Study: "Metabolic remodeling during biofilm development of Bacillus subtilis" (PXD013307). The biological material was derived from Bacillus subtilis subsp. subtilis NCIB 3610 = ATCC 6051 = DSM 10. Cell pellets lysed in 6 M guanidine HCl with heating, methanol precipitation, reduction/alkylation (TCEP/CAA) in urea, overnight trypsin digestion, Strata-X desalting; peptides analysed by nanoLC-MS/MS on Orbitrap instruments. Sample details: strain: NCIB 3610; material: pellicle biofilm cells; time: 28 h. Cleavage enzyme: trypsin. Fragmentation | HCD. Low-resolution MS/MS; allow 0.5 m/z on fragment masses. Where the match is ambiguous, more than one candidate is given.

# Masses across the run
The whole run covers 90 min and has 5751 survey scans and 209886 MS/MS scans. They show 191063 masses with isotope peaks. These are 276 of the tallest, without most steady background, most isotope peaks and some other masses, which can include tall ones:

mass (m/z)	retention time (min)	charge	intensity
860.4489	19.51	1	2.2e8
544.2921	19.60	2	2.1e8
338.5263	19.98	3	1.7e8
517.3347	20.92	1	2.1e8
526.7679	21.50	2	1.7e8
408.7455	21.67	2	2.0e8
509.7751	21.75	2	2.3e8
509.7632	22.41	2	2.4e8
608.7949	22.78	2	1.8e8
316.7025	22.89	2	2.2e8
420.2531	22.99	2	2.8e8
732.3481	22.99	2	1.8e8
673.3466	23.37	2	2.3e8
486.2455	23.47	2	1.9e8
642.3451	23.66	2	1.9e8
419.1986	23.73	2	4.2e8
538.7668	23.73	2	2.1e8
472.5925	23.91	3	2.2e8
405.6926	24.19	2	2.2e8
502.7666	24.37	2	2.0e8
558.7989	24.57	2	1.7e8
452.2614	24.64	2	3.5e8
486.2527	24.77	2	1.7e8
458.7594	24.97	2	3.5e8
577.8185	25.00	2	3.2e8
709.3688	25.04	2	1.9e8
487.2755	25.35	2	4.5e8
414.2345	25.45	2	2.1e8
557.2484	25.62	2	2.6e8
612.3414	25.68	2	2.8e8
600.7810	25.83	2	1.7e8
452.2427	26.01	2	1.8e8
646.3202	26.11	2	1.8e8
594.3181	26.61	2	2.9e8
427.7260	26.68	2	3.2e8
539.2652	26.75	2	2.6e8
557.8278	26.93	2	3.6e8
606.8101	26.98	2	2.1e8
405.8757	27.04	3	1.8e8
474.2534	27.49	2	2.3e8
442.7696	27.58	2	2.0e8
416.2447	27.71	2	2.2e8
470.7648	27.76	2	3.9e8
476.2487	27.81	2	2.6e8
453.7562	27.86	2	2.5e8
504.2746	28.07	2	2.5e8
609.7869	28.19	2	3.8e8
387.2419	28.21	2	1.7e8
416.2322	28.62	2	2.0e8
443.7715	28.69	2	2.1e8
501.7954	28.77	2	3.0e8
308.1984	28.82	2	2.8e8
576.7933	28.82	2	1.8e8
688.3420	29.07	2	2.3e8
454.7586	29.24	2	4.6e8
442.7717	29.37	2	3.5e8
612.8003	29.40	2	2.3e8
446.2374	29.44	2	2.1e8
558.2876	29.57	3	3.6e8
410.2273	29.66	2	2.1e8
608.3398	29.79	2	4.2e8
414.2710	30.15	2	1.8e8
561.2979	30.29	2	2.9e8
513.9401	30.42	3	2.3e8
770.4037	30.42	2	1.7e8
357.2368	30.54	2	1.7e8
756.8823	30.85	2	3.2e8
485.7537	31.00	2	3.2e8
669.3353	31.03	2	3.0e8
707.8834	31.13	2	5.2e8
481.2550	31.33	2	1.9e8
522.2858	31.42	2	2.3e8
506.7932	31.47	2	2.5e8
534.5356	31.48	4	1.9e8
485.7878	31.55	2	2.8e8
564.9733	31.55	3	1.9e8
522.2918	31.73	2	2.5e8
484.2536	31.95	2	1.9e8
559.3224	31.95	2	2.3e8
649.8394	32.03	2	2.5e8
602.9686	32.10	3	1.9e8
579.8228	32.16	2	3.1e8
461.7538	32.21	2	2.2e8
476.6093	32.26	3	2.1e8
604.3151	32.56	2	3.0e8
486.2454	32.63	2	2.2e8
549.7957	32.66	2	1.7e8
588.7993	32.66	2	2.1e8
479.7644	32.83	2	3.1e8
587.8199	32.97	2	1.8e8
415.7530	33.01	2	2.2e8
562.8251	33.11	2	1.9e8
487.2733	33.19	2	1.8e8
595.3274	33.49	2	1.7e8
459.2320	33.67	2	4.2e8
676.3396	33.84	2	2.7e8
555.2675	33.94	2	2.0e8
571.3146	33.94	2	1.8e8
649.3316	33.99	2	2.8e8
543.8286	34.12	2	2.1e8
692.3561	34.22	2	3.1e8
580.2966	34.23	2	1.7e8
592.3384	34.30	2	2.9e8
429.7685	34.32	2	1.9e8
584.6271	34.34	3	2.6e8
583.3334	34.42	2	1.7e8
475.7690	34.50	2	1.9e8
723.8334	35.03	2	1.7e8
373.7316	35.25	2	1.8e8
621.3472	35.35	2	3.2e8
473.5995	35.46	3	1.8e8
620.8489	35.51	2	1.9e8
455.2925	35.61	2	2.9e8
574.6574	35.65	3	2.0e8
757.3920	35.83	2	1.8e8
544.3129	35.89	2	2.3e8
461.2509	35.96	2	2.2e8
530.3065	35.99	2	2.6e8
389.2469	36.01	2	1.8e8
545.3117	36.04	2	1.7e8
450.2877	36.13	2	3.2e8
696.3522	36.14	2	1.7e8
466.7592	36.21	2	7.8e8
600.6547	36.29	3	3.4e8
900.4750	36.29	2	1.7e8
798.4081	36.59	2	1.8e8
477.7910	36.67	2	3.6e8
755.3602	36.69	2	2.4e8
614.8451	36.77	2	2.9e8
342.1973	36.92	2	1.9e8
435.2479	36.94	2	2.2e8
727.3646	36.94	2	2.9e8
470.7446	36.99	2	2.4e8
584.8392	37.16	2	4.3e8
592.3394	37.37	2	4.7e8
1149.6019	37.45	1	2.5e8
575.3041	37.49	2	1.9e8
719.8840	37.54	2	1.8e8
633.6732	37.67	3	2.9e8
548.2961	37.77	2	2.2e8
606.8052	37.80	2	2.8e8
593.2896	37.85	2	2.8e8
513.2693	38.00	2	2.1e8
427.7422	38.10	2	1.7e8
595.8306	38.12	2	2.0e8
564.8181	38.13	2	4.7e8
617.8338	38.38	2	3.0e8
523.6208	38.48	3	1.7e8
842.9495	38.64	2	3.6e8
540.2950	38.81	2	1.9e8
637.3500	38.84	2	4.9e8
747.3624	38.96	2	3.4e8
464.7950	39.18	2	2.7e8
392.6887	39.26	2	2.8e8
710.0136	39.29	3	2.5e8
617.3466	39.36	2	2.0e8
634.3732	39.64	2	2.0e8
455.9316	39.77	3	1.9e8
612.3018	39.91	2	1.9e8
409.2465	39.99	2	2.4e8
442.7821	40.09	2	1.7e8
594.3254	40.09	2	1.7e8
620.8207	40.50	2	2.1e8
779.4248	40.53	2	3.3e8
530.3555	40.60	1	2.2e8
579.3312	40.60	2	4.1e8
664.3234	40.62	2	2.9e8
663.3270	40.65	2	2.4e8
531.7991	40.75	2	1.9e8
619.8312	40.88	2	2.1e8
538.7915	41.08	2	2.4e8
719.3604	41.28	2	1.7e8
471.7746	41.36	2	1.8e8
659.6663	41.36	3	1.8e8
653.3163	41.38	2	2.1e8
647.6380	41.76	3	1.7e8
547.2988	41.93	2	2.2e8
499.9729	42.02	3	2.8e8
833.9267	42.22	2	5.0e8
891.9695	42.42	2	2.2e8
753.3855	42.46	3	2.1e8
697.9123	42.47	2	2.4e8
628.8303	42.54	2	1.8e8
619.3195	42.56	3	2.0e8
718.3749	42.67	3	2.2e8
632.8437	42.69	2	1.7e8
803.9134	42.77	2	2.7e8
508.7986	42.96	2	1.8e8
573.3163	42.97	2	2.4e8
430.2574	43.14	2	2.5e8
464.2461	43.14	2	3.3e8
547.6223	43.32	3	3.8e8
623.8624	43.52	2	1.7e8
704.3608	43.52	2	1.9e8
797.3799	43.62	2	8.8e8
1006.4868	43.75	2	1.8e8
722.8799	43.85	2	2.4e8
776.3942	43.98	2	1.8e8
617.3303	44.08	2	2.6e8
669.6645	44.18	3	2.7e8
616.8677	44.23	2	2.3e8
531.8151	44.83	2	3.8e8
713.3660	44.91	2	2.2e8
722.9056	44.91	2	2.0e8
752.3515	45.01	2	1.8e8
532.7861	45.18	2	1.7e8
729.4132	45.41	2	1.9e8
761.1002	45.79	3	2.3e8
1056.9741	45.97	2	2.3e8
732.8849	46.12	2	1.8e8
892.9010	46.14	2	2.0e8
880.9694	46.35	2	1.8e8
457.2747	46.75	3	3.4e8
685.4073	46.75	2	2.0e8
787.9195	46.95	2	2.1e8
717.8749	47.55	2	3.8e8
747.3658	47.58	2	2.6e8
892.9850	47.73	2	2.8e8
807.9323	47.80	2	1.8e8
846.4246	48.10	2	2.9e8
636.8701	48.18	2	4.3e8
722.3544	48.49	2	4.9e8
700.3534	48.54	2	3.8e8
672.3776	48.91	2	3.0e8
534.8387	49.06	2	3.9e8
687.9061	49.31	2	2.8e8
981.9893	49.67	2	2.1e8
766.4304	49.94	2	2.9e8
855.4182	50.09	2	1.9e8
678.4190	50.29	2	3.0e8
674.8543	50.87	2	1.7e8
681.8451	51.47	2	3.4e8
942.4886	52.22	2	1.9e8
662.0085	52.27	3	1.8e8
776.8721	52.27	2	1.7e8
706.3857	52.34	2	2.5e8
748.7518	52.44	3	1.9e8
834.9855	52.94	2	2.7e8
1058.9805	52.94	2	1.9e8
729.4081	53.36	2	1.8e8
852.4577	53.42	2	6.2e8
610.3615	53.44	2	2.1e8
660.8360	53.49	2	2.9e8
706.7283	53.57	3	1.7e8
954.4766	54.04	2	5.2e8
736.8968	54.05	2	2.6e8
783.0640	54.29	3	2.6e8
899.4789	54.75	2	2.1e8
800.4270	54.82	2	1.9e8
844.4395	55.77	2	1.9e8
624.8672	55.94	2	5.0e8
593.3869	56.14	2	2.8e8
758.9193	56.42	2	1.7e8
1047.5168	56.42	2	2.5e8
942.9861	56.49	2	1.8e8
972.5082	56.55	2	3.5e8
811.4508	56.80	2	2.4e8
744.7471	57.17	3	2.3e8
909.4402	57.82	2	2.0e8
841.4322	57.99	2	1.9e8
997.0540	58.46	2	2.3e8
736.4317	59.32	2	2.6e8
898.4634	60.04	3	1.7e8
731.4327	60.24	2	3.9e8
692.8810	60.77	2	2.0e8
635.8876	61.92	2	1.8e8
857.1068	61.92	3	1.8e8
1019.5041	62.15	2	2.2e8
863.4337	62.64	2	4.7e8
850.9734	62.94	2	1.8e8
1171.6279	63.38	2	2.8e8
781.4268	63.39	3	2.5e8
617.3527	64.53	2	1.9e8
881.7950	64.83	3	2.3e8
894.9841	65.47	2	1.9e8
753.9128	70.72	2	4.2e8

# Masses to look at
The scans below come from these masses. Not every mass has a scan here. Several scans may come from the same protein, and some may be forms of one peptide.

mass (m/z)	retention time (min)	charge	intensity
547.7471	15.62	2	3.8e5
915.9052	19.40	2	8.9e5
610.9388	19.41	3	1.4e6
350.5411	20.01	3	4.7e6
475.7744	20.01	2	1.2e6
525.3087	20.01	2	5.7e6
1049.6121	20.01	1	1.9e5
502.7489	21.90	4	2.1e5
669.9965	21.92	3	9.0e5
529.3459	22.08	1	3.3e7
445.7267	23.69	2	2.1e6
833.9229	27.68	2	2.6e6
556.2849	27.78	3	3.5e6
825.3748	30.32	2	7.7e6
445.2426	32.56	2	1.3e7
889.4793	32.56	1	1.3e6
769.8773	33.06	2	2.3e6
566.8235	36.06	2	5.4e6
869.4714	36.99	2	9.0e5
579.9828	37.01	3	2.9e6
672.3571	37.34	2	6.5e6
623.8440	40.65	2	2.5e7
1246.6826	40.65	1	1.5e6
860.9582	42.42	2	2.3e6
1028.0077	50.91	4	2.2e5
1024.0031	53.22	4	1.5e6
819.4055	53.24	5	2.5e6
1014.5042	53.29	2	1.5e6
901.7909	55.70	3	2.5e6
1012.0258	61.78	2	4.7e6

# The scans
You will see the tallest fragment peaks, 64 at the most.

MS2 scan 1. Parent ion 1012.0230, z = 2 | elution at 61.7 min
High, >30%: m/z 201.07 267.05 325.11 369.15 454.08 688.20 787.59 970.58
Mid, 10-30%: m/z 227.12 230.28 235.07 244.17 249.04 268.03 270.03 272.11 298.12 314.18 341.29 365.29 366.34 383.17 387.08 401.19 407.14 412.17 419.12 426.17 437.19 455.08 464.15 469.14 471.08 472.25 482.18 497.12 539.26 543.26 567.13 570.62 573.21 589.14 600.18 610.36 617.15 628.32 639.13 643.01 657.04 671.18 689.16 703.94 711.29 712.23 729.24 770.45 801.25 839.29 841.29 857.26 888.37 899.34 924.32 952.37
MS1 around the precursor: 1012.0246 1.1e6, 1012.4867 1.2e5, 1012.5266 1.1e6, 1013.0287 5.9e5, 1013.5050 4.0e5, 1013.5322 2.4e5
Call: EAISVGATQLPLNEYAVTF
Probability correct: 99%
From: Minor extracellular protease Vpr (vpr, P29141)
Annotation: 267.05 is y(2) | 970.58 is b(10) | 201.07 is b(2) | 482.18 is b(5)-H2O | 610.36 is b(7)-H2O | 383.17 is b(4)-H2O | 314.18 is b(3) | 401.19 is b(4) | 711.29 is y(6)-H2O or b(8)-H2O | 437.19 is y(4) | 628.32 is b(7) | 539.26 is b(6)-H2O | 729.24 is y(6) or b(8)

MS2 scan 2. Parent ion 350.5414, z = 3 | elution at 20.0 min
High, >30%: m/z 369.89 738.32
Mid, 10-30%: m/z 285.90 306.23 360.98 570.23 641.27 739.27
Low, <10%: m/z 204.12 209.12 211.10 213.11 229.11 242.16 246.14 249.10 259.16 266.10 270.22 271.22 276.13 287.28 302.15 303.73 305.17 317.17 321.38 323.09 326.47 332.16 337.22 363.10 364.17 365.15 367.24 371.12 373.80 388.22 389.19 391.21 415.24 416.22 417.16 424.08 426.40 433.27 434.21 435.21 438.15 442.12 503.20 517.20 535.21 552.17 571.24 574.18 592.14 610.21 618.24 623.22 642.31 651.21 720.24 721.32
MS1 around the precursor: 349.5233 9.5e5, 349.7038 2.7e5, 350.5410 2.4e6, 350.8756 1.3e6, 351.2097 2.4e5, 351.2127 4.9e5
Call: VVIPAHQTGK
Probability correct: 99%
From: Minor extracellular protease Vpr (vpr, P29141)
Annotation: 369.89 is y(7)²⁺ | 738.32 is y(7) | 570.23 is y(5) | 641.27 is y(6) | 285.90 is y(5)²⁺ | 739.27 is y(7)+i | 321.38 is y(6)²⁺ | 433.27 is y(4) | 416.22 is y(4)-NH3 | 426.40 is y(8)²⁺ | 305.17 is y(3) | 571.24 is y(5)+i | 642.31 is y(6)+i | 204.12 is y(2)

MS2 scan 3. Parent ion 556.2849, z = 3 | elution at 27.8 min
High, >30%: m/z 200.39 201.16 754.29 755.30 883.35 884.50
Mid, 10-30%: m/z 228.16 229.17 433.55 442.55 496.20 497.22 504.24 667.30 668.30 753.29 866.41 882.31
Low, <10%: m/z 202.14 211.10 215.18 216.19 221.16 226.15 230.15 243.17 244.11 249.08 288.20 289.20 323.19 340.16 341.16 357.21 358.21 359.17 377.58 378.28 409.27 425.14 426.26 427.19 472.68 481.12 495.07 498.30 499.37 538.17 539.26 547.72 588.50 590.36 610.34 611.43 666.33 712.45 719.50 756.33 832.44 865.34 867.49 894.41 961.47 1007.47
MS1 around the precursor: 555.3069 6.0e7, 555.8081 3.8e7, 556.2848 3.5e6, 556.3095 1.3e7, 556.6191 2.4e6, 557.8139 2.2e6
Call: NETFTIENQSSIRK
Probability correct: 90%
From: Minor extracellular protease Vpr (vpr, P29141)
Annotation: 539.26 is b(9)²⁺ | 961.47 is y(8) | 244.11 is b(2) | 832.44 is y(7) | 588.50 is y(10)²⁺ | 216.19 is a(2) | 590.36 is y(5) | 712.45 is y(12)²⁺ | 226.15 is b(2)-H2O

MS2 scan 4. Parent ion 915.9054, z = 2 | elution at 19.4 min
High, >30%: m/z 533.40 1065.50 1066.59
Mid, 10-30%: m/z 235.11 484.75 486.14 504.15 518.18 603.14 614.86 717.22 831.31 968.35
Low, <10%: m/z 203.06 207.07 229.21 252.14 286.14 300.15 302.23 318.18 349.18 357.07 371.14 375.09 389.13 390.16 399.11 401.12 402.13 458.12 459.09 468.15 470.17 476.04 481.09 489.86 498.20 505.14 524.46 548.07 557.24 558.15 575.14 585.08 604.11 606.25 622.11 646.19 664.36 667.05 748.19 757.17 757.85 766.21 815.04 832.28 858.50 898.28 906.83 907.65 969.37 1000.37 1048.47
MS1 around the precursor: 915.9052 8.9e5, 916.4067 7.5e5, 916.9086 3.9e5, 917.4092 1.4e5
Call: DSDGEVYPHNAQGAGSAR
Probability correct: 99%
From: Minor extracellular protease Vpr (vpr, P29141)
Annotation: 1065.50 is y(11) | 533.40 is y(11)²⁺ | 1066.59 is y(11)+i | 504.15 is b(5) | 484.75 is y(10)²⁺ | 831.31 is y(9) | 603.14 is b(6) | 614.86 is y(12)²⁺ | 486.14 is b(5)-H2O | 717.22 is y(8) | 968.35 is y(10) | 518.18 is y(6) | 375.09 is b(4) | 646.19 is y(7) | 585.08 is b(6)-H2O | 476.04 is a(5) | 1048.47 is y(11)-NH3 | 832.28 is y(9)+i | 390.16 is y(4) | 300.15 is b(3)-H2O | 766.21 is b(7) | 575.14 is a(6) | 604.11 is b(6)+i | 505.14 is b(5)+i | 906.83 is p-H2O²⁺ | 1000.37 is b(9) | 748.19 is b(7)-H2O | 203.06 is b(2) | 969.37 is y(10)+i | 357.07 is b(4)-H2O

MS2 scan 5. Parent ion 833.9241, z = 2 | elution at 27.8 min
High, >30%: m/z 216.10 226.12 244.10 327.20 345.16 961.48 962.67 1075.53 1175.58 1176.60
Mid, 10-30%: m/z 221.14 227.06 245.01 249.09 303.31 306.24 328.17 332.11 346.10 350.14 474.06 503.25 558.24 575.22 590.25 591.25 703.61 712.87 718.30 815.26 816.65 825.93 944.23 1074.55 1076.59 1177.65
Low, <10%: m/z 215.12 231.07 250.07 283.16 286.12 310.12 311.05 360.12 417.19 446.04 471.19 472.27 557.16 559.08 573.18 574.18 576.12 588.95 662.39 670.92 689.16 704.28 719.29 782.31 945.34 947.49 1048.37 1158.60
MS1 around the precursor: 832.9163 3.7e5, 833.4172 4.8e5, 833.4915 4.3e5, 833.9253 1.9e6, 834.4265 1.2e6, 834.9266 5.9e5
Same neutral mass as scan 3, at another charge and at about the same time. The peaks in common include that scan's b(2), y(5) and y(8).
Call: NETFTIENQSSIRK
Probability correct: 99%
From: Minor extracellular protease Vpr (vpr, P29141)
Annotation: 244.10 is b(2) | 961.48 is y(8) | 327.20 is b(3)-H2O | 345.16 is b(3) | 216.10 is a(2) | 1175.58 is y(10) | 226.12 is b(2)-H2O | 590.25 is y(5) | 1074.55 is y(9) | 718.30 is y(6) | 575.22 is b(5)-H2O | 303.31 is y(2) | 503.25 is y(4) | 286.12 is y(2)-NH3 | 1158.60 is y(10)-NH3 | 573.18 is y(5)-NH3 | 719.29 is y(6)+i | 689.16 is b(6)-NH3

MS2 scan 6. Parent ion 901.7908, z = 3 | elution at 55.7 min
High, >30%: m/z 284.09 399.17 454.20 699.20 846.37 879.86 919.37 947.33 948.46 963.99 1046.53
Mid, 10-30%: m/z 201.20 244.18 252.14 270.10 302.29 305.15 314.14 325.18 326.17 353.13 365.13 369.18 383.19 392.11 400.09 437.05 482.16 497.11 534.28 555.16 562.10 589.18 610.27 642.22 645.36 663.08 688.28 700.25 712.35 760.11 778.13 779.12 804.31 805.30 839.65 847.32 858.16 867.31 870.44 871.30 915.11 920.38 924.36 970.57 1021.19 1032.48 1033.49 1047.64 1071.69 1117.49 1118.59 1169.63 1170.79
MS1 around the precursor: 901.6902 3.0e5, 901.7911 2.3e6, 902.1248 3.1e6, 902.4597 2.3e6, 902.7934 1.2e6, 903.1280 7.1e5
Relative to scan 1, this peptide measures about 680.32 Da heavier. Recurring here: scan 1's b(3) and b(10). Moved by the same mass: that scan's y(2) to 947.33 (y(9) here), y(4) to 1117.49 (y(11) here).
Call: EAISVGATQLPLNEYAVTFGSYSSAK
Probability correct: 99%
From: Minor extracellular protease Vpr (vpr, P29141)
Annotation: 947.33 is y(9) | 699.20 is y(7) | 846.37 is y(8) | 948.46 is y(9)+i | 1046.53 is y(10) | 1117.49 is y(11) | 700.25 is y(7)+i | 847.32 is y(8)+i | 482.16 is b(5)-H2O | 1047.64 is y(10)+i | 383.19 is b(4)-H2O | 1118.59 is y(11)+i | 392.11 is y(4) | 970.57 is b(10) | 642.22 is y(6) | 305.15 is y(3) | 314.14 is b(3) | 712.35 is b(14)²⁺ | 924.36 is y(17)²⁺ | 610.27 is b(7)-H2O | 555.16 is y(5) | 867.31 is y(16)²⁺

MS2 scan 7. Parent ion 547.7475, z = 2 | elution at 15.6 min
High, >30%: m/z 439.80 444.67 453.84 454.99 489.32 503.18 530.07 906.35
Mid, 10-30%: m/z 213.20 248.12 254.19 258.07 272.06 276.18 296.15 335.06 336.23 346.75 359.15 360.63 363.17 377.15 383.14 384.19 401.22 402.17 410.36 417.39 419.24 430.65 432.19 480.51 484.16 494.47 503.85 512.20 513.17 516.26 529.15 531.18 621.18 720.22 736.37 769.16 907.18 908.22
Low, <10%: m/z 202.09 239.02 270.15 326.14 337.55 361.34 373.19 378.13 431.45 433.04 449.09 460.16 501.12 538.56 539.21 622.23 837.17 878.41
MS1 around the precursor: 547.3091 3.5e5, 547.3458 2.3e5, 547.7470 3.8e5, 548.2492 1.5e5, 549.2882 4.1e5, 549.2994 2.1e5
Call: GEATDHGTHVA
Probability correct: 99%
From: Minor extracellular protease Vpr (vpr, P29141)
Annotation: 453.84 is b(9)²⁺ | 906.35 is b(9) | 503.18 is b(10)²⁺ | 258.07 is b(3) | 621.18 is y(6) | 908.22 is y(9) | 736.37 is y(7) | 484.16 is y(5) | 769.16 is b(8) | 359.15 is b(4) | 419.24 is y(8)²⁺ | 907.18 is b(9)+i | 837.17 is y(8) | 622.23 is y(6)+i | 326.14 is y(3) | 538.56 is p-H2O²⁺

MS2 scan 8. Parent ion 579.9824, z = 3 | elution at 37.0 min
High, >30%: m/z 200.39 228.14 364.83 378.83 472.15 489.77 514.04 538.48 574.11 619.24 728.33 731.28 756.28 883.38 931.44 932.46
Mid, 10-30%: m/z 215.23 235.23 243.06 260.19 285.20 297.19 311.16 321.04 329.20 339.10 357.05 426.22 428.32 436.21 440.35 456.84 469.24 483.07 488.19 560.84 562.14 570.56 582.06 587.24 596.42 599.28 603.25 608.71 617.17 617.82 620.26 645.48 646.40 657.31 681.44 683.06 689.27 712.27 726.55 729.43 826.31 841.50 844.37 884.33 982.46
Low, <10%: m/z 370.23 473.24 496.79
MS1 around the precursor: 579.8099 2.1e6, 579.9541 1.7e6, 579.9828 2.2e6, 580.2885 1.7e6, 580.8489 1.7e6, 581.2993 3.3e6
Call: QGTSMASPHIAGAVAVIK
Probability correct: 99%
From: Minor extracellular protease Vpr (vpr, P29141)
Annotation: 364.83 is y(8)²⁺ | 538.48 is y(11)²⁺ | 728.33 is y(8) | 574.11 is p-H2O³⁺ | 489.77 is y(10)²⁺ | 440.35 is b(9)-H2O²⁺ | 357.05 is b(4)-NH3 | 596.42 is b(13)-H2O²⁺ | 260.19 is y(2) | 582.06 is y(12)²⁺ | 841.50 is y(9) | 683.06 is y(14)²⁺ | 488.19 is b(5)-NH3 | 657.31 is y(7) | 617.82 is y(13)²⁺ | 729.43 is y(8)+i | 726.55 is y(15)²⁺ | 329.20 is y(7)²⁺

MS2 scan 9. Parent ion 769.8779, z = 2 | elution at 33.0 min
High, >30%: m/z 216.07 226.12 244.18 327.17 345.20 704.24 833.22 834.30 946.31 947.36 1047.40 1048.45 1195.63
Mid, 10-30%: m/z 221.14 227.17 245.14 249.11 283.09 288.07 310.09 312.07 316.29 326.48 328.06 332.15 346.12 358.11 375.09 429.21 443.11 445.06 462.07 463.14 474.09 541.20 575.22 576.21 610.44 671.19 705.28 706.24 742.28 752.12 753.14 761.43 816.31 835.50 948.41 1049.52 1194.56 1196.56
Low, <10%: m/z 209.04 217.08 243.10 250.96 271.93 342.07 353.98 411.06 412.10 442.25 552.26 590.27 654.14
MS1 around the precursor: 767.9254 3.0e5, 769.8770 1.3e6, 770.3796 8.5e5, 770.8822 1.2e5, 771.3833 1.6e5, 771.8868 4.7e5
Relative to scan 3, this peptide measures about 128.09 Da lighter. Shared peaks include that scan's b(2). Shifted by that mass: that scan's y(5) to 462.07 (y(4) here), y(7) to 704.24 (y(6) here), y(8) to 833.22 (y(7) here).
Call: NETFTIENQSSIR
Probability correct: 99%
From: Minor extracellular protease Vpr (vpr, P29141)
Annotation: 244.18 is b(2) | 833.22 is y(7) | 216.07 is a(2) | 1047.40 is y(9) | 946.31 is y(8) | 704.24 is y(6) | 345.20 is b(3) | 462.07 is y(4) | 1194.56 is y(10) | 375.09 is y(3) | 576.21 is b(5)-NH3 | 358.11 is y(3)-NH3 | 816.31 is y(7)-NH3 | 288.07 is y(2) | 445.06 is y(4)-NH3 | 474.09 is b(4)-H2O | 575.22 is b(5)-H2O | 590.27 is y(5)

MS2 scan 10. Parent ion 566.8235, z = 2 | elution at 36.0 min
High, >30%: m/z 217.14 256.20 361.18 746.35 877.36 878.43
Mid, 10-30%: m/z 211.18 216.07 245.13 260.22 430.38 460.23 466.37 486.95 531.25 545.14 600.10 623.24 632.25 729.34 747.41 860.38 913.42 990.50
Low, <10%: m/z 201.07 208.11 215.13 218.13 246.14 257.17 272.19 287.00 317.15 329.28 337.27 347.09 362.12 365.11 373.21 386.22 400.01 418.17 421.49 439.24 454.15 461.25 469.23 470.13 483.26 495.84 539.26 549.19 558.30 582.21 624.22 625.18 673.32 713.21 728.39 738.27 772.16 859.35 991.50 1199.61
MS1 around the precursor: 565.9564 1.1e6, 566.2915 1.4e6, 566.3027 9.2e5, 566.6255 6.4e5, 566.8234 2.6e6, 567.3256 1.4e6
Call: AAIMNTAVTLK
Probability correct: 99%
From: Minor extracellular protease Vpr (vpr, P29141)
Annotation: 877.36 is y(8) | 746.35 is y(7) | 256.20 is b(3) | 361.18 is y(3) | 878.43 is y(8)+i | 632.25 is y(6) | 747.41 is y(7)+i | 460.23 is y(4) | 531.25 is y(5) | 990.50 is y(9) | 729.34 is y(7)-NH3 | 260.22 is y(2) | 860.38 is y(8)-NH3 | 430.38 is y(8)-H2O²⁺ | 486.95 is y(9)-H2O²⁺ | 991.50 is y(9)+i | 728.39 is y(7)-H2O | 362.12 is y(3)+i | 859.35 is y(8)-H2O | 673.32 is b(7) | 439.24 is y(8)²⁺ | 483.26 is b(5)-H2O | 495.84 is y(9)²⁺ | 461.25 is y(4)+i

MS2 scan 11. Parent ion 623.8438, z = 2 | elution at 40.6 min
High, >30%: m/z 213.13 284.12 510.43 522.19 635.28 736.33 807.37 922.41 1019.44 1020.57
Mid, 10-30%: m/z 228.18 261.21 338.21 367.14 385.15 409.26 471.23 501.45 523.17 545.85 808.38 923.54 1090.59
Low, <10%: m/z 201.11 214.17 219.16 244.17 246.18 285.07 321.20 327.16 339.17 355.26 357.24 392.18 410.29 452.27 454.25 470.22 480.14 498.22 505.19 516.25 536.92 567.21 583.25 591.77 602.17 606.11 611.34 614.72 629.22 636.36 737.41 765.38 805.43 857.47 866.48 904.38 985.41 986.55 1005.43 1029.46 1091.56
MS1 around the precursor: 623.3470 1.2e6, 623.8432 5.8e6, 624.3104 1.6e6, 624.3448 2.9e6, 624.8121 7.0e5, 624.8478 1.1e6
Call: GVAPDATLLAYR
Probability correct: 99%
From: Minor extracellular protease Vpr (vpr, P29141)
Annotation: 510.43 is y(9)²⁺ | 1019.44 is y(9) | 922.41 is y(8) | 807.37 is y(7) | 736.33 is y(6) | 522.19 is y(4) | 635.28 is y(5) | 1020.57 is y(9)+i | 409.26 is y(3) | 923.54 is y(8)+i | 228.18 is b(3) | 545.85 is y(10)²⁺ | 501.45 is y(9)-H2O²⁺ | 1090.59 is y(10) | 808.38 is y(7)+i | 338.21 is y(2) | 523.17 is y(4)+i | 737.41 is y(6)+i | 636.36 is y(5)+i | 410.29 is y(3)+i | 1091.56 is y(10)+i | 614.72 is p-H2O²⁺ | 505.19 is y(4)-NH3 | 904.38 is y(8)-H2O | 392.18 is y(3)-NH3

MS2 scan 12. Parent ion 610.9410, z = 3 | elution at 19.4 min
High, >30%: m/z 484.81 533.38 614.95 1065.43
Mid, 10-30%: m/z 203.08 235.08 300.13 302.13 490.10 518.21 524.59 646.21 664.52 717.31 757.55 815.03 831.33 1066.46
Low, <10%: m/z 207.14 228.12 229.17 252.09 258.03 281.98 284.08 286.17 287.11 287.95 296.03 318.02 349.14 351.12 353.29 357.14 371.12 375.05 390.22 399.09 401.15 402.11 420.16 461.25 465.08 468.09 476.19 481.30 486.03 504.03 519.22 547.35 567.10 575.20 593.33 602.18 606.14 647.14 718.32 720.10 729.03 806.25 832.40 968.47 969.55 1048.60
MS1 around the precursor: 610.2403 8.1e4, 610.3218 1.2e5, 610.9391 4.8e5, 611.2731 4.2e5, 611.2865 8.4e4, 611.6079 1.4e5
The same neutral mass as scan 4, at another charge and at about the same time. The peaks in common include that scan's y(7), y(8), y(9), y(10), y(10)²⁺, y(11), y(11)²⁺ and y(12)²⁺.
Call: DSDGEVYPHNAQGAGSAR
Probability correct: 99%
From: Minor extracellular protease Vpr (vpr, P29141)
Annotation: 533.38 is y(11)²⁺ | 484.81 is y(10)²⁺ | 1065.43 is y(11) | 614.95 is y(12)²⁺ | 831.33 is y(9) | 302.13 is b(6)²⁺ | 518.21 is y(6) | 815.03 is y(16)²⁺ | 717.31 is y(8) | 757.55 is y(15)²⁺ | 203.08 is b(2) | 664.52 is y(13)²⁺ | 1066.46 is y(11)+i | 646.21 is y(7) | 504.03 is b(5) | 832.40 is y(9)+i | 968.47 is y(10) | 593.33 is b(11)²⁺ | 375.05 is b(4) | 318.02 is b(3) | 390.22 is y(4) | 718.32 is y(8)+i | 729.03 is y(14)²⁺ | 461.25 is y(5) | 647.14 is y(7)+i | 357.14 is b(4)-H2O | 969.55 is y(10)+i | 575.20 is a(6) | 228.12 is y(2)-H2O | 519.22 is y(6)+i

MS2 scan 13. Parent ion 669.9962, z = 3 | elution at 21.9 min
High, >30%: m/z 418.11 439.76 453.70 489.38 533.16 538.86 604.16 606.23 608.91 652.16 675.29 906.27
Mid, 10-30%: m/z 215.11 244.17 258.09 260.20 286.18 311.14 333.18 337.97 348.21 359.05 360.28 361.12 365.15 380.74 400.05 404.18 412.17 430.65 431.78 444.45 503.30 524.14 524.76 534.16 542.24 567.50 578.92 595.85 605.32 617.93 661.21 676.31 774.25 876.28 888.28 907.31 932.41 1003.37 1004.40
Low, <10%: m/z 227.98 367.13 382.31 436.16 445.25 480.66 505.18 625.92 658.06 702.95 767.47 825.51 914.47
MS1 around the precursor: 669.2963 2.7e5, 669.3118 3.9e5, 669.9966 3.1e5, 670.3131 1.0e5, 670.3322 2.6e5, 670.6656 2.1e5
Compared with scan 7, this peptide measures about 913.49 Da heavier. Recurring here: scan 7's b(3), b(4), b(9), b(9)²⁺ and b(10)²⁺.
Call: GEATDHGTHVAGTVAAN[+0.9840]GTIK
Probability correct: 98%
From: Minor extracellular protease Vpr (vpr, P29141)
Annotation: 453.70 is b(9)²⁺ | 418.11 is y(4) | 675.29 is y(7) | 604.16 is y(6) | 533.16 is y(5) | 538.86 is b(11)²⁺ | 608.91 is b(13)-H2O²⁺ | 906.27 is b(9) | 617.93 is b(13)²⁺ | 503.30 is b(10)²⁺ | 567.50 is b(12)²⁺ | 774.25 is y(8) | 258.09 is b(3) | 932.41 is y(10) | 260.20 is y(2) | 1003.37 is y(11) | 676.31 is y(7)+i | 907.31 is b(9)+i | 1004.40 is y(11)+i | 359.05 is b(4) | 534.16 is y(5)+i | 605.32 is y(6)+i | 888.28 is b(9)-H2O | 702.95 is b(15)²⁺ | 825.51 is y(17)²⁺

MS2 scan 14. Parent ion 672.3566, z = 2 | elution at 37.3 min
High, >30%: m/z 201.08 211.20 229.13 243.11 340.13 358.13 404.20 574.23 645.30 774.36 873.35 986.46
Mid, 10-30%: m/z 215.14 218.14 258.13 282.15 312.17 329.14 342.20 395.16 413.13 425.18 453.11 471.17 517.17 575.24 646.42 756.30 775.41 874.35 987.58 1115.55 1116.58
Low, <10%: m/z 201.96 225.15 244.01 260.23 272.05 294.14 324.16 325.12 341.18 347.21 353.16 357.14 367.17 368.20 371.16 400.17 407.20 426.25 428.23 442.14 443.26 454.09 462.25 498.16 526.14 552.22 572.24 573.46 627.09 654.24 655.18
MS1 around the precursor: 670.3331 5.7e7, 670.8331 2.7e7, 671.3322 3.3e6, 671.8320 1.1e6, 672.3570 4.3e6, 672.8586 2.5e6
Call: EVELVEAGIGEAK
Probability correct: 99%
From: Minor extracellular protease Vpr (vpr, P29141)
Annotation: 774.36 is y(8) | 201.08 is a(2) | 873.35 is y(9) | 645.30 is y(7) | 358.13 is b(3) | 340.13 is b(3)-H2O | 229.13 is b(2) | 404.20 is y(4) | 574.23 is y(6) | 986.46 is y(10) | 1115.55 is y(11) | 874.35 is y(9)+i | 471.17 is b(4) | 453.11 is b(4)-H2O | 218.14 is y(2) | 775.41 is y(8)+i | 756.30 is y(8)-H2O | 517.17 is y(5) | 575.24 is y(6)+i | 1116.58 is y(11)+i | 646.42 is y(7)+i | 987.58 is y(10)+i | 329.14 is y(3)-H2O | 347.21 is y(3) | 454.09 is b(4)-H2O+i | 552.22 is b(5)-H2O

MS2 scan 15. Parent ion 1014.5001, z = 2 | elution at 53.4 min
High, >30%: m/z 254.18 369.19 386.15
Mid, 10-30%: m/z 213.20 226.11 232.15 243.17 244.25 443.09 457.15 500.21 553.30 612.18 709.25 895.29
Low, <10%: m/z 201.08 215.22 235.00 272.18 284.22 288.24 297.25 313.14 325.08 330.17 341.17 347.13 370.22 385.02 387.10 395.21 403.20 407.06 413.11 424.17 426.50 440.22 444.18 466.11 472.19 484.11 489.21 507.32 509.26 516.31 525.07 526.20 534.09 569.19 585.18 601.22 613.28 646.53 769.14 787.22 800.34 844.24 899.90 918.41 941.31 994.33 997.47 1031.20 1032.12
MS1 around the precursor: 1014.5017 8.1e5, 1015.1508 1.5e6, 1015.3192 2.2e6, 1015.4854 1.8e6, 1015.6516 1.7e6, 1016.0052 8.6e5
Call: GPVMDTWMIKPDISAPGVN
Probability correct: 99%
From: Minor extracellular protease Vpr (vpr, P29141)
Annotation: 386.15 is y(4) | 254.18 is b(3) | 369.19 is y(4)-NH3 | 226.11 is a(3) | 500.21 is b(5) | 457.15 is y(5) | 232.15 is y(2) | 997.47 is y(10) | 387.10 is y(4)+i | 472.19 is a(5) | 918.41 is b(8) | 787.22 is b(7) | 370.22 is y(4)-NH3+i | 440.22 is y(5)-NH3 | 601.22 is b(6) | 272.18 is y(3)-NH3

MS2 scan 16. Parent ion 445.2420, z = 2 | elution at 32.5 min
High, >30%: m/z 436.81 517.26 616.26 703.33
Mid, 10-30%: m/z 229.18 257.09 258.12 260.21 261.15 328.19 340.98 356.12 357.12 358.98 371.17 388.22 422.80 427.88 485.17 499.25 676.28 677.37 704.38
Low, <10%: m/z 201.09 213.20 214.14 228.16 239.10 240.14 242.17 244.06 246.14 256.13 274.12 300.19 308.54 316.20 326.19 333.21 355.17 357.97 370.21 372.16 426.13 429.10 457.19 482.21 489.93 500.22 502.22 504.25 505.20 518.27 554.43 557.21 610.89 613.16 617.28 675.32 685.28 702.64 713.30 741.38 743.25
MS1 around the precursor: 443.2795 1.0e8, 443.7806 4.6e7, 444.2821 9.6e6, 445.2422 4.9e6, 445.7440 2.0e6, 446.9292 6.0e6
Call: WSVEQIK
Probability correct: 99%
From: Minor extracellular protease Vpr (vpr, P29141)
Annotation: 703.33 is y(6) | 616.26 is y(5) | 517.26 is y(4) | 260.21 is y(2) | 371.17 is y(3)-NH3 | 704.38 is y(6)+i | 388.22 is y(3) | 499.25 is y(4)-H2O | 617.28 is y(5)+i | 274.12 is b(2) | 743.25 is b(6) | 370.21 is y(3)-H2O | 246.14 is a(2) | 613.16 is b(5)-NH3 | 242.17 is y(2)-H2O | 502.22 is b(4) | 518.27 is y(4)+i | 256.13 is b(2)-H2O | 685.28 is y(6)-H2O | 355.17 is b(3)-H2O | 372.16 is y(3)-NH3+i

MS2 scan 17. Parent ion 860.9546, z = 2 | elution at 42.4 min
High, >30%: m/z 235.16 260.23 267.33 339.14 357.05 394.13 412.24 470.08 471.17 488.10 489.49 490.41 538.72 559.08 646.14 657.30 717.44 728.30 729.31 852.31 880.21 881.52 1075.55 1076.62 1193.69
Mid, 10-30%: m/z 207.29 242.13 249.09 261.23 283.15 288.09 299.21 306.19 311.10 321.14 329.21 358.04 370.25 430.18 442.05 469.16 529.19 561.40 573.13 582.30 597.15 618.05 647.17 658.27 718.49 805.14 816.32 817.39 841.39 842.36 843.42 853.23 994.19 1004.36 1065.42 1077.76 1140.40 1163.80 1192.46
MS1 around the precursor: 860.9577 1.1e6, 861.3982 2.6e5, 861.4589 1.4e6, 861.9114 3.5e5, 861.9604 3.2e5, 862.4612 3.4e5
Against scan 8, this peptide measures about 17.03 Da lighter. Recurring here: that scan's y(2), y(7), y(8), y(9) and y(11)²⁺.
Call: [-17.0265]-QGTSMASPHIAGAVAVIK
Probability correct: 99%
From: Minor extracellular protease Vpr (vpr, P29141)
Annotation: 260.23 is y(2) | 357.05 is b(4) | 470.08 is b(5)-H2O | 538.72 is y(11)²⁺ | 488.10 is b(5) | 1075.55 is y(11) | 728.30 is y(8) | 646.14 is b(7) | 880.21 is b(9) | 412.24 is y(4)-H2O | 559.08 is b(6) | 657.30 is y(7) | 1192.46 is b(13) | 358.04 is b(4)+i | 430.18 is y(4) | 841.39 is y(9) | 529.19 is y(5) | 561.40 is b(12)²⁺ | 658.27 is y(7)+i | 582.30 is y(6)-H2O | 242.13 is y(2)-H2O or a(3)

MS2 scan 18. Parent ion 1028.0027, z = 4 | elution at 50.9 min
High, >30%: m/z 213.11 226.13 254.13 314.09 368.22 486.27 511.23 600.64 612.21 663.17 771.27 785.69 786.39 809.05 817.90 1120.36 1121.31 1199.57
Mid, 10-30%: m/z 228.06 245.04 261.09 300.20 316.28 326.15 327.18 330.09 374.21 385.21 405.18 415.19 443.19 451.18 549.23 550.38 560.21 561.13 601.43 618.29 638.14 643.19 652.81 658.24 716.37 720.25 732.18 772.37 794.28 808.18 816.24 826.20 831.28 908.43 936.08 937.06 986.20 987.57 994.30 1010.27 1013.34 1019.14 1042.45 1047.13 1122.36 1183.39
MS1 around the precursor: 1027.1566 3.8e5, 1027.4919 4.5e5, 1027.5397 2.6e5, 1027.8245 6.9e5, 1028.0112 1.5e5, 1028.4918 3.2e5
Call: GPVMDTWM[+15.9949]IKPDISAPGVNIVSTIPTHDPDHPYGYGSK
Probability correct: 60%
Not ruled out: GPVM[+15.9949]DTWMIKPDISAPGVNIVSTIPTHDPDHPYGYGSK, 25%
These differ only in where the modification sits.
From: Minor extracellular protease Vpr (vpr, P29141)
Annotation for the first candidate: 254.13 is b(3) | 1120.36 is y(10) | 511.23 is y(5) | 771.27 is y(7) | 1121.31 is y(10)+i | 226.13 is a(3) | 817.90 is y(23)³⁺ | 785.69 is y(22)³⁺ or y(14)²⁺ | 986.20 is y(18)²⁺ | 618.29 is y(11)²⁺ | 1013.34 is b(19)²⁺ | 908.43 is y(8) | 385.21 is b(4) | 1042.45 is y(19)²⁺ | 794.28 is b(14)²⁺

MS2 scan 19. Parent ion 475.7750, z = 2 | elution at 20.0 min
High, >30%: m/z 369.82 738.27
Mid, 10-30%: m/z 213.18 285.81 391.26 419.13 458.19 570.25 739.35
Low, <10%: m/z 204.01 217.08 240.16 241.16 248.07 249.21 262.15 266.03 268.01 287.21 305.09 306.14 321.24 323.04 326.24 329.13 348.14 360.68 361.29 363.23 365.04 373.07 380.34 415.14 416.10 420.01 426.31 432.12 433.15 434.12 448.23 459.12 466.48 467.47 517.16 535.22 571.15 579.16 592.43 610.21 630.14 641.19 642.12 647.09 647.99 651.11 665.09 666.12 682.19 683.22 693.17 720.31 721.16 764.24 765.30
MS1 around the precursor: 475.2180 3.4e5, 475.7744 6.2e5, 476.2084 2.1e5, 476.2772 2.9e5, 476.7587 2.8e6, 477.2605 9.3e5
Relative to scan 2, this peptide measures about 99.07 Da lighter. The two peak together, so the shorter may have broken off the longer in the ion source. Recurring here: scan 2's y(2), y(3), y(4), y(5), y(5)²⁺, y(6), y(7) and y(7)²⁺.
Call: VIPAHQTGK
Probability correct: 99%
From: Minor extracellular protease Vpr (vpr, P29141)
Annotation: 369.82 is y(7)²⁺ | 738.27 is y(7) | 739.35 is y(7)+i | 570.25 is y(5) | 213.18 is b(2) | 285.81 is y(5)²⁺ | 641.19 is y(6) | 433.15 is y(4) | 363.23 is b(4)-H2O | 720.31 is y(7)-H2O | 571.15 is y(5)+i | 416.10 is y(4)-NH3 | 415.14 is y(4)-H2O | 642.12 is y(6)+i | 305.09 is y(3) | 204.01 is y(2) | 721.16 is y(7)-H2O+i

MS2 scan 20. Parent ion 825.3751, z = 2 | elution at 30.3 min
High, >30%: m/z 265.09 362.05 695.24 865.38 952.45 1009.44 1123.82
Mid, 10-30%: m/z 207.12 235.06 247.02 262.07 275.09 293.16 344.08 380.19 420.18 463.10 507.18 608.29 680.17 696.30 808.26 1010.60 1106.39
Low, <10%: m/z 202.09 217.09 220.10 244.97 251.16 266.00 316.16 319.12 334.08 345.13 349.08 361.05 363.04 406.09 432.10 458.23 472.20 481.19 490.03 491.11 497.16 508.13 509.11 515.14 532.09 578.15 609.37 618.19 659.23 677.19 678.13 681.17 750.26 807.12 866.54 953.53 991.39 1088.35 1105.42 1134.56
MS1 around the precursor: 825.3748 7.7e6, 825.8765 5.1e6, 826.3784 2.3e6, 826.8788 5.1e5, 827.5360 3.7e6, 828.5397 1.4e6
Call: EYSFNGSGISTSGTSR
Probability correct: 99%
From: Minor extracellular protease Vpr (vpr, P29141)
Annotation: 695.24 is y(7) | 1009.44 is y(11) | 265.09 is a(2) | 865.38 is y(9) | 952.45 is y(10) | 362.05 is b(3)-H2O | 608.29 is y(6) | 507.18 is y(5) | 808.26 is y(8) | 293.16 is b(2) | 1010.60 is y(11)+i | 275.09 is b(2)-H2O | 262.07 is y(2) | 420.18 is y(4) | 380.19 is b(3) | 1106.39 is y(12)-NH3 | 680.17 is b(6)-H2O | 696.30 is y(7)+i | 866.54 is y(9)+i | 953.53 is y(10)+i | 991.39 is y(11)-H2O | 509.11 is b(4)-H2O | 677.19 is y(7)-H2O | 1105.42 is y(12)-H2O | 508.13 is y(5)+i | 609.37 is y(6)+i

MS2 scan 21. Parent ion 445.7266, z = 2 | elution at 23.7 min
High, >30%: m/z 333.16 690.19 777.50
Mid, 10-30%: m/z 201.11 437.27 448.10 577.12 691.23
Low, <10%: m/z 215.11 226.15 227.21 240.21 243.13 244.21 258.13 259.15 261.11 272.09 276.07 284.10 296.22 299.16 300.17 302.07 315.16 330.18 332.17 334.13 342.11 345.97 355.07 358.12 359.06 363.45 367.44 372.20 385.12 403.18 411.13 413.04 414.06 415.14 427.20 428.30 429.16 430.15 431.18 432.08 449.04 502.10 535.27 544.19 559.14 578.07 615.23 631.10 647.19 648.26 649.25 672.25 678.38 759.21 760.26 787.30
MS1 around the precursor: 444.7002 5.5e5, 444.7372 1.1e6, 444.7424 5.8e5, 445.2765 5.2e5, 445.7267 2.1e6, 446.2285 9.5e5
Call: LSLEDGEK
Probability correct: 99%
From: Minor extracellular protease Vpr (vpr, P29141)
Annotation: 777.50 is y(7) | 690.19 is y(6) | 333.16 is y(3) | 577.12 is y(5) | 448.10 is y(4) | 201.11 is b(2) | 691.23 is y(6)+i | 559.14 is y(5)-H2O | 258.13 is y(2)-H2O | 276.07 is y(2) | 449.04 is y(4)+i | 296.22 is b(3)-H2O | 578.07 is y(5)+i | 672.25 is y(6)-H2O | 615.23 is b(6)

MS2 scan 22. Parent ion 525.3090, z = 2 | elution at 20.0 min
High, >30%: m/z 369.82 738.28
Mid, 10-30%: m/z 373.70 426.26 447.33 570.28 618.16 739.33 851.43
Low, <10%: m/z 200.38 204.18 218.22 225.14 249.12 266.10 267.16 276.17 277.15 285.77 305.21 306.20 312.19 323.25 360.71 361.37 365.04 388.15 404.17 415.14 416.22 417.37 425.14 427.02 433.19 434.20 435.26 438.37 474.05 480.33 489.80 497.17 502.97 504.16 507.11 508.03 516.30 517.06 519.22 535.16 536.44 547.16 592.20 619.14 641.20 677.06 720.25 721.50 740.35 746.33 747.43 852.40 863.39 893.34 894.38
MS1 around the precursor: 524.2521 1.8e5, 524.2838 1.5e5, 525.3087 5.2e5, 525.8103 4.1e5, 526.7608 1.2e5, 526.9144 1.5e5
Same neutral mass as scan 2, in a different charge state and at about the same time. Recurring here: scan 2's y(2), y(3), y(4), y(5), y(6), y(7), y(7)²⁺ and y(8)²⁺.
Call: VVIPAHQTGK
Probability correct: 99%
From: Minor extracellular protease Vpr (vpr, P29141)
Annotation: 738.28 is y(7) | 369.82 is y(7)²⁺ | 739.33 is y(7)+i | 426.26 is y(8)²⁺ | 851.43 is y(8) | 570.28 is y(5) | 373.70 is b(7)²⁺ | 516.30 is p-H2O²⁺ | 641.20 is y(6) | 852.40 is y(8)+i | 312.19 is b(3) | 433.19 is y(4) | 416.22 is y(4)-NH3 | 415.14 is y(4)-H2O | 305.21 is y(3) | 480.33 is b(5) | 204.18 is y(2)

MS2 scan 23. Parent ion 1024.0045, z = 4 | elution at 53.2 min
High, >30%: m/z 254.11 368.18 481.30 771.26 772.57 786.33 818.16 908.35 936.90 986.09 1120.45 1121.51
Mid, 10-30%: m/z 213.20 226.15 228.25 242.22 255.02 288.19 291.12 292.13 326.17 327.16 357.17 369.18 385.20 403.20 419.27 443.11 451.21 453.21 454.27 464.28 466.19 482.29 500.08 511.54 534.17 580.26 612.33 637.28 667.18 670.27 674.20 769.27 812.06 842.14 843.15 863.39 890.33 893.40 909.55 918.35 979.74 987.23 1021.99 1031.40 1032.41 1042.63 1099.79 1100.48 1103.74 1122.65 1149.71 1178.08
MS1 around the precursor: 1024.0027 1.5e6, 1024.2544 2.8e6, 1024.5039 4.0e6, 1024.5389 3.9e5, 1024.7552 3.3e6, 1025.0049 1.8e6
Compared with scan 15, the neutral mass is about 2065.00 Da heavier. The peaks in common include that scan's b(3), b(5) and b(8).
Call: GPVMDTWMIKPDISAPGVNIVSTIPTHDPDHPYGYGSK
Probability correct: 99%
From: Minor extracellular protease Vpr (vpr, P29141)
Annotation: 786.33 is b(14)²⁺ or y(14)²⁺ | 254.11 is b(3) | 818.16 is y(23)³⁺ | 771.26 is y(7) | 1120.45 is y(10) | 986.09 is y(18)²⁺ | 1121.51 is y(10)+i | 908.35 is y(8) | 226.15 is a(3) | 500.08 is b(5) | 454.27 is y(4) | 385.20 is b(4) | 1099.79 is y(20)²⁺ | 1031.40 is b(9) | 580.26 is b(10)²⁺ | 1042.63 is y(19)²⁺ | 890.33 is y(8)-H2O or a(8) | 918.35 is b(8) | 1032.41 is b(9)+i | 291.12 is y(3) | 357.17 is a(4) | 769.27 is b(7)-H2O | 674.20 is y(6)

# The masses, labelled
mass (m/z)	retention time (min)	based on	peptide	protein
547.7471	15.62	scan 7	GEATDHGTHVA	vpr
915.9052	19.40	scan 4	DSDGEVYPHNAQGAGSAR	vpr
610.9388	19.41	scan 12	DSDGEVYPHNAQGAGSAR	vpr
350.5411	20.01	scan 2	VVIPAHQTGK	vpr
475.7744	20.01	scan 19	VIPAHQTGK	vpr
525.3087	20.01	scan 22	VVIPAHQTGK	vpr
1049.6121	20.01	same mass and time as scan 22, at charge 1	VVIPAHQTGK	vpr
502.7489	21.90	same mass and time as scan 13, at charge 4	GEATDHGTHVAGTVAAN[+0.9840]GTIK	vpr
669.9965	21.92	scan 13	GEATDHGTHVAGTVAAN[+0.9840]GTIK	vpr
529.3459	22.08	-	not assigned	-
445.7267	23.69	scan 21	LSLEDGEK	vpr
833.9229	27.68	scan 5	NETFTIENQSSIRK	vpr
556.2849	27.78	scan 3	NETFTIENQSSIRK	vpr
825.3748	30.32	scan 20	EYSFNGSGISTSGTSR	vpr
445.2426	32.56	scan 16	WSVEQIK	vpr
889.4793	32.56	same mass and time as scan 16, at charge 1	WSVEQIK	vpr
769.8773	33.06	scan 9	NETFTIENQSSIR	vpr
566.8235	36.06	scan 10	AAIMNTAVTLK	vpr
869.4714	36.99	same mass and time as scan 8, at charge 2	QGTSMASPHIAGAVAVIK	vpr
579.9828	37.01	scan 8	QGTSMASPHIAGAVAVIK	vpr
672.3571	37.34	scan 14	EVELVEAGIGEAK	vpr
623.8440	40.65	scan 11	GVAPDATLLAYR	vpr
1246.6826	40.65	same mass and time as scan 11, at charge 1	GVAPDATLLAYR	vpr
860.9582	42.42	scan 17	[-17.0265]-QGTSMASPHIAGAVAVIK	vpr
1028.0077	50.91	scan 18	GPVMDTWM[+15.9949]IKPDISAPGVNIVSTIPTHDPDHPYGYGSK (site uncertain)	vpr
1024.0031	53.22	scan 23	GPVMDTWMIKPDISAPGVNIVSTIPTHDPDHPYGYGSK	vpr
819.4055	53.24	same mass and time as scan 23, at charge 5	GPVMDTWMIKPDISAPGVNIVSTIPTHDPDHPYGYGSK	vpr
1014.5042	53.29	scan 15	GPVMDTWMIKPDISAPGVN	vpr
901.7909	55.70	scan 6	EAISVGATQLPLNEYAVTFGSYSSAK	vpr
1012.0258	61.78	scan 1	EAISVGATQLPLNEYAVTF	vpr

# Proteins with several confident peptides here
- Scans 1, 2, 3, 4, 5, 6, 7, 8, 9, 10, 11, 12, 13, 14, 15, 16, 17, 18, 19, 20, 21, 22 and 23: 18 peptides of Minor extracellular protease Vpr (vpr, P29141). These scans cover residues 228-260, 339-364, 381-393, 453-460, 493-548, 554-589, 620-633 and 638-663 of its 806 residues.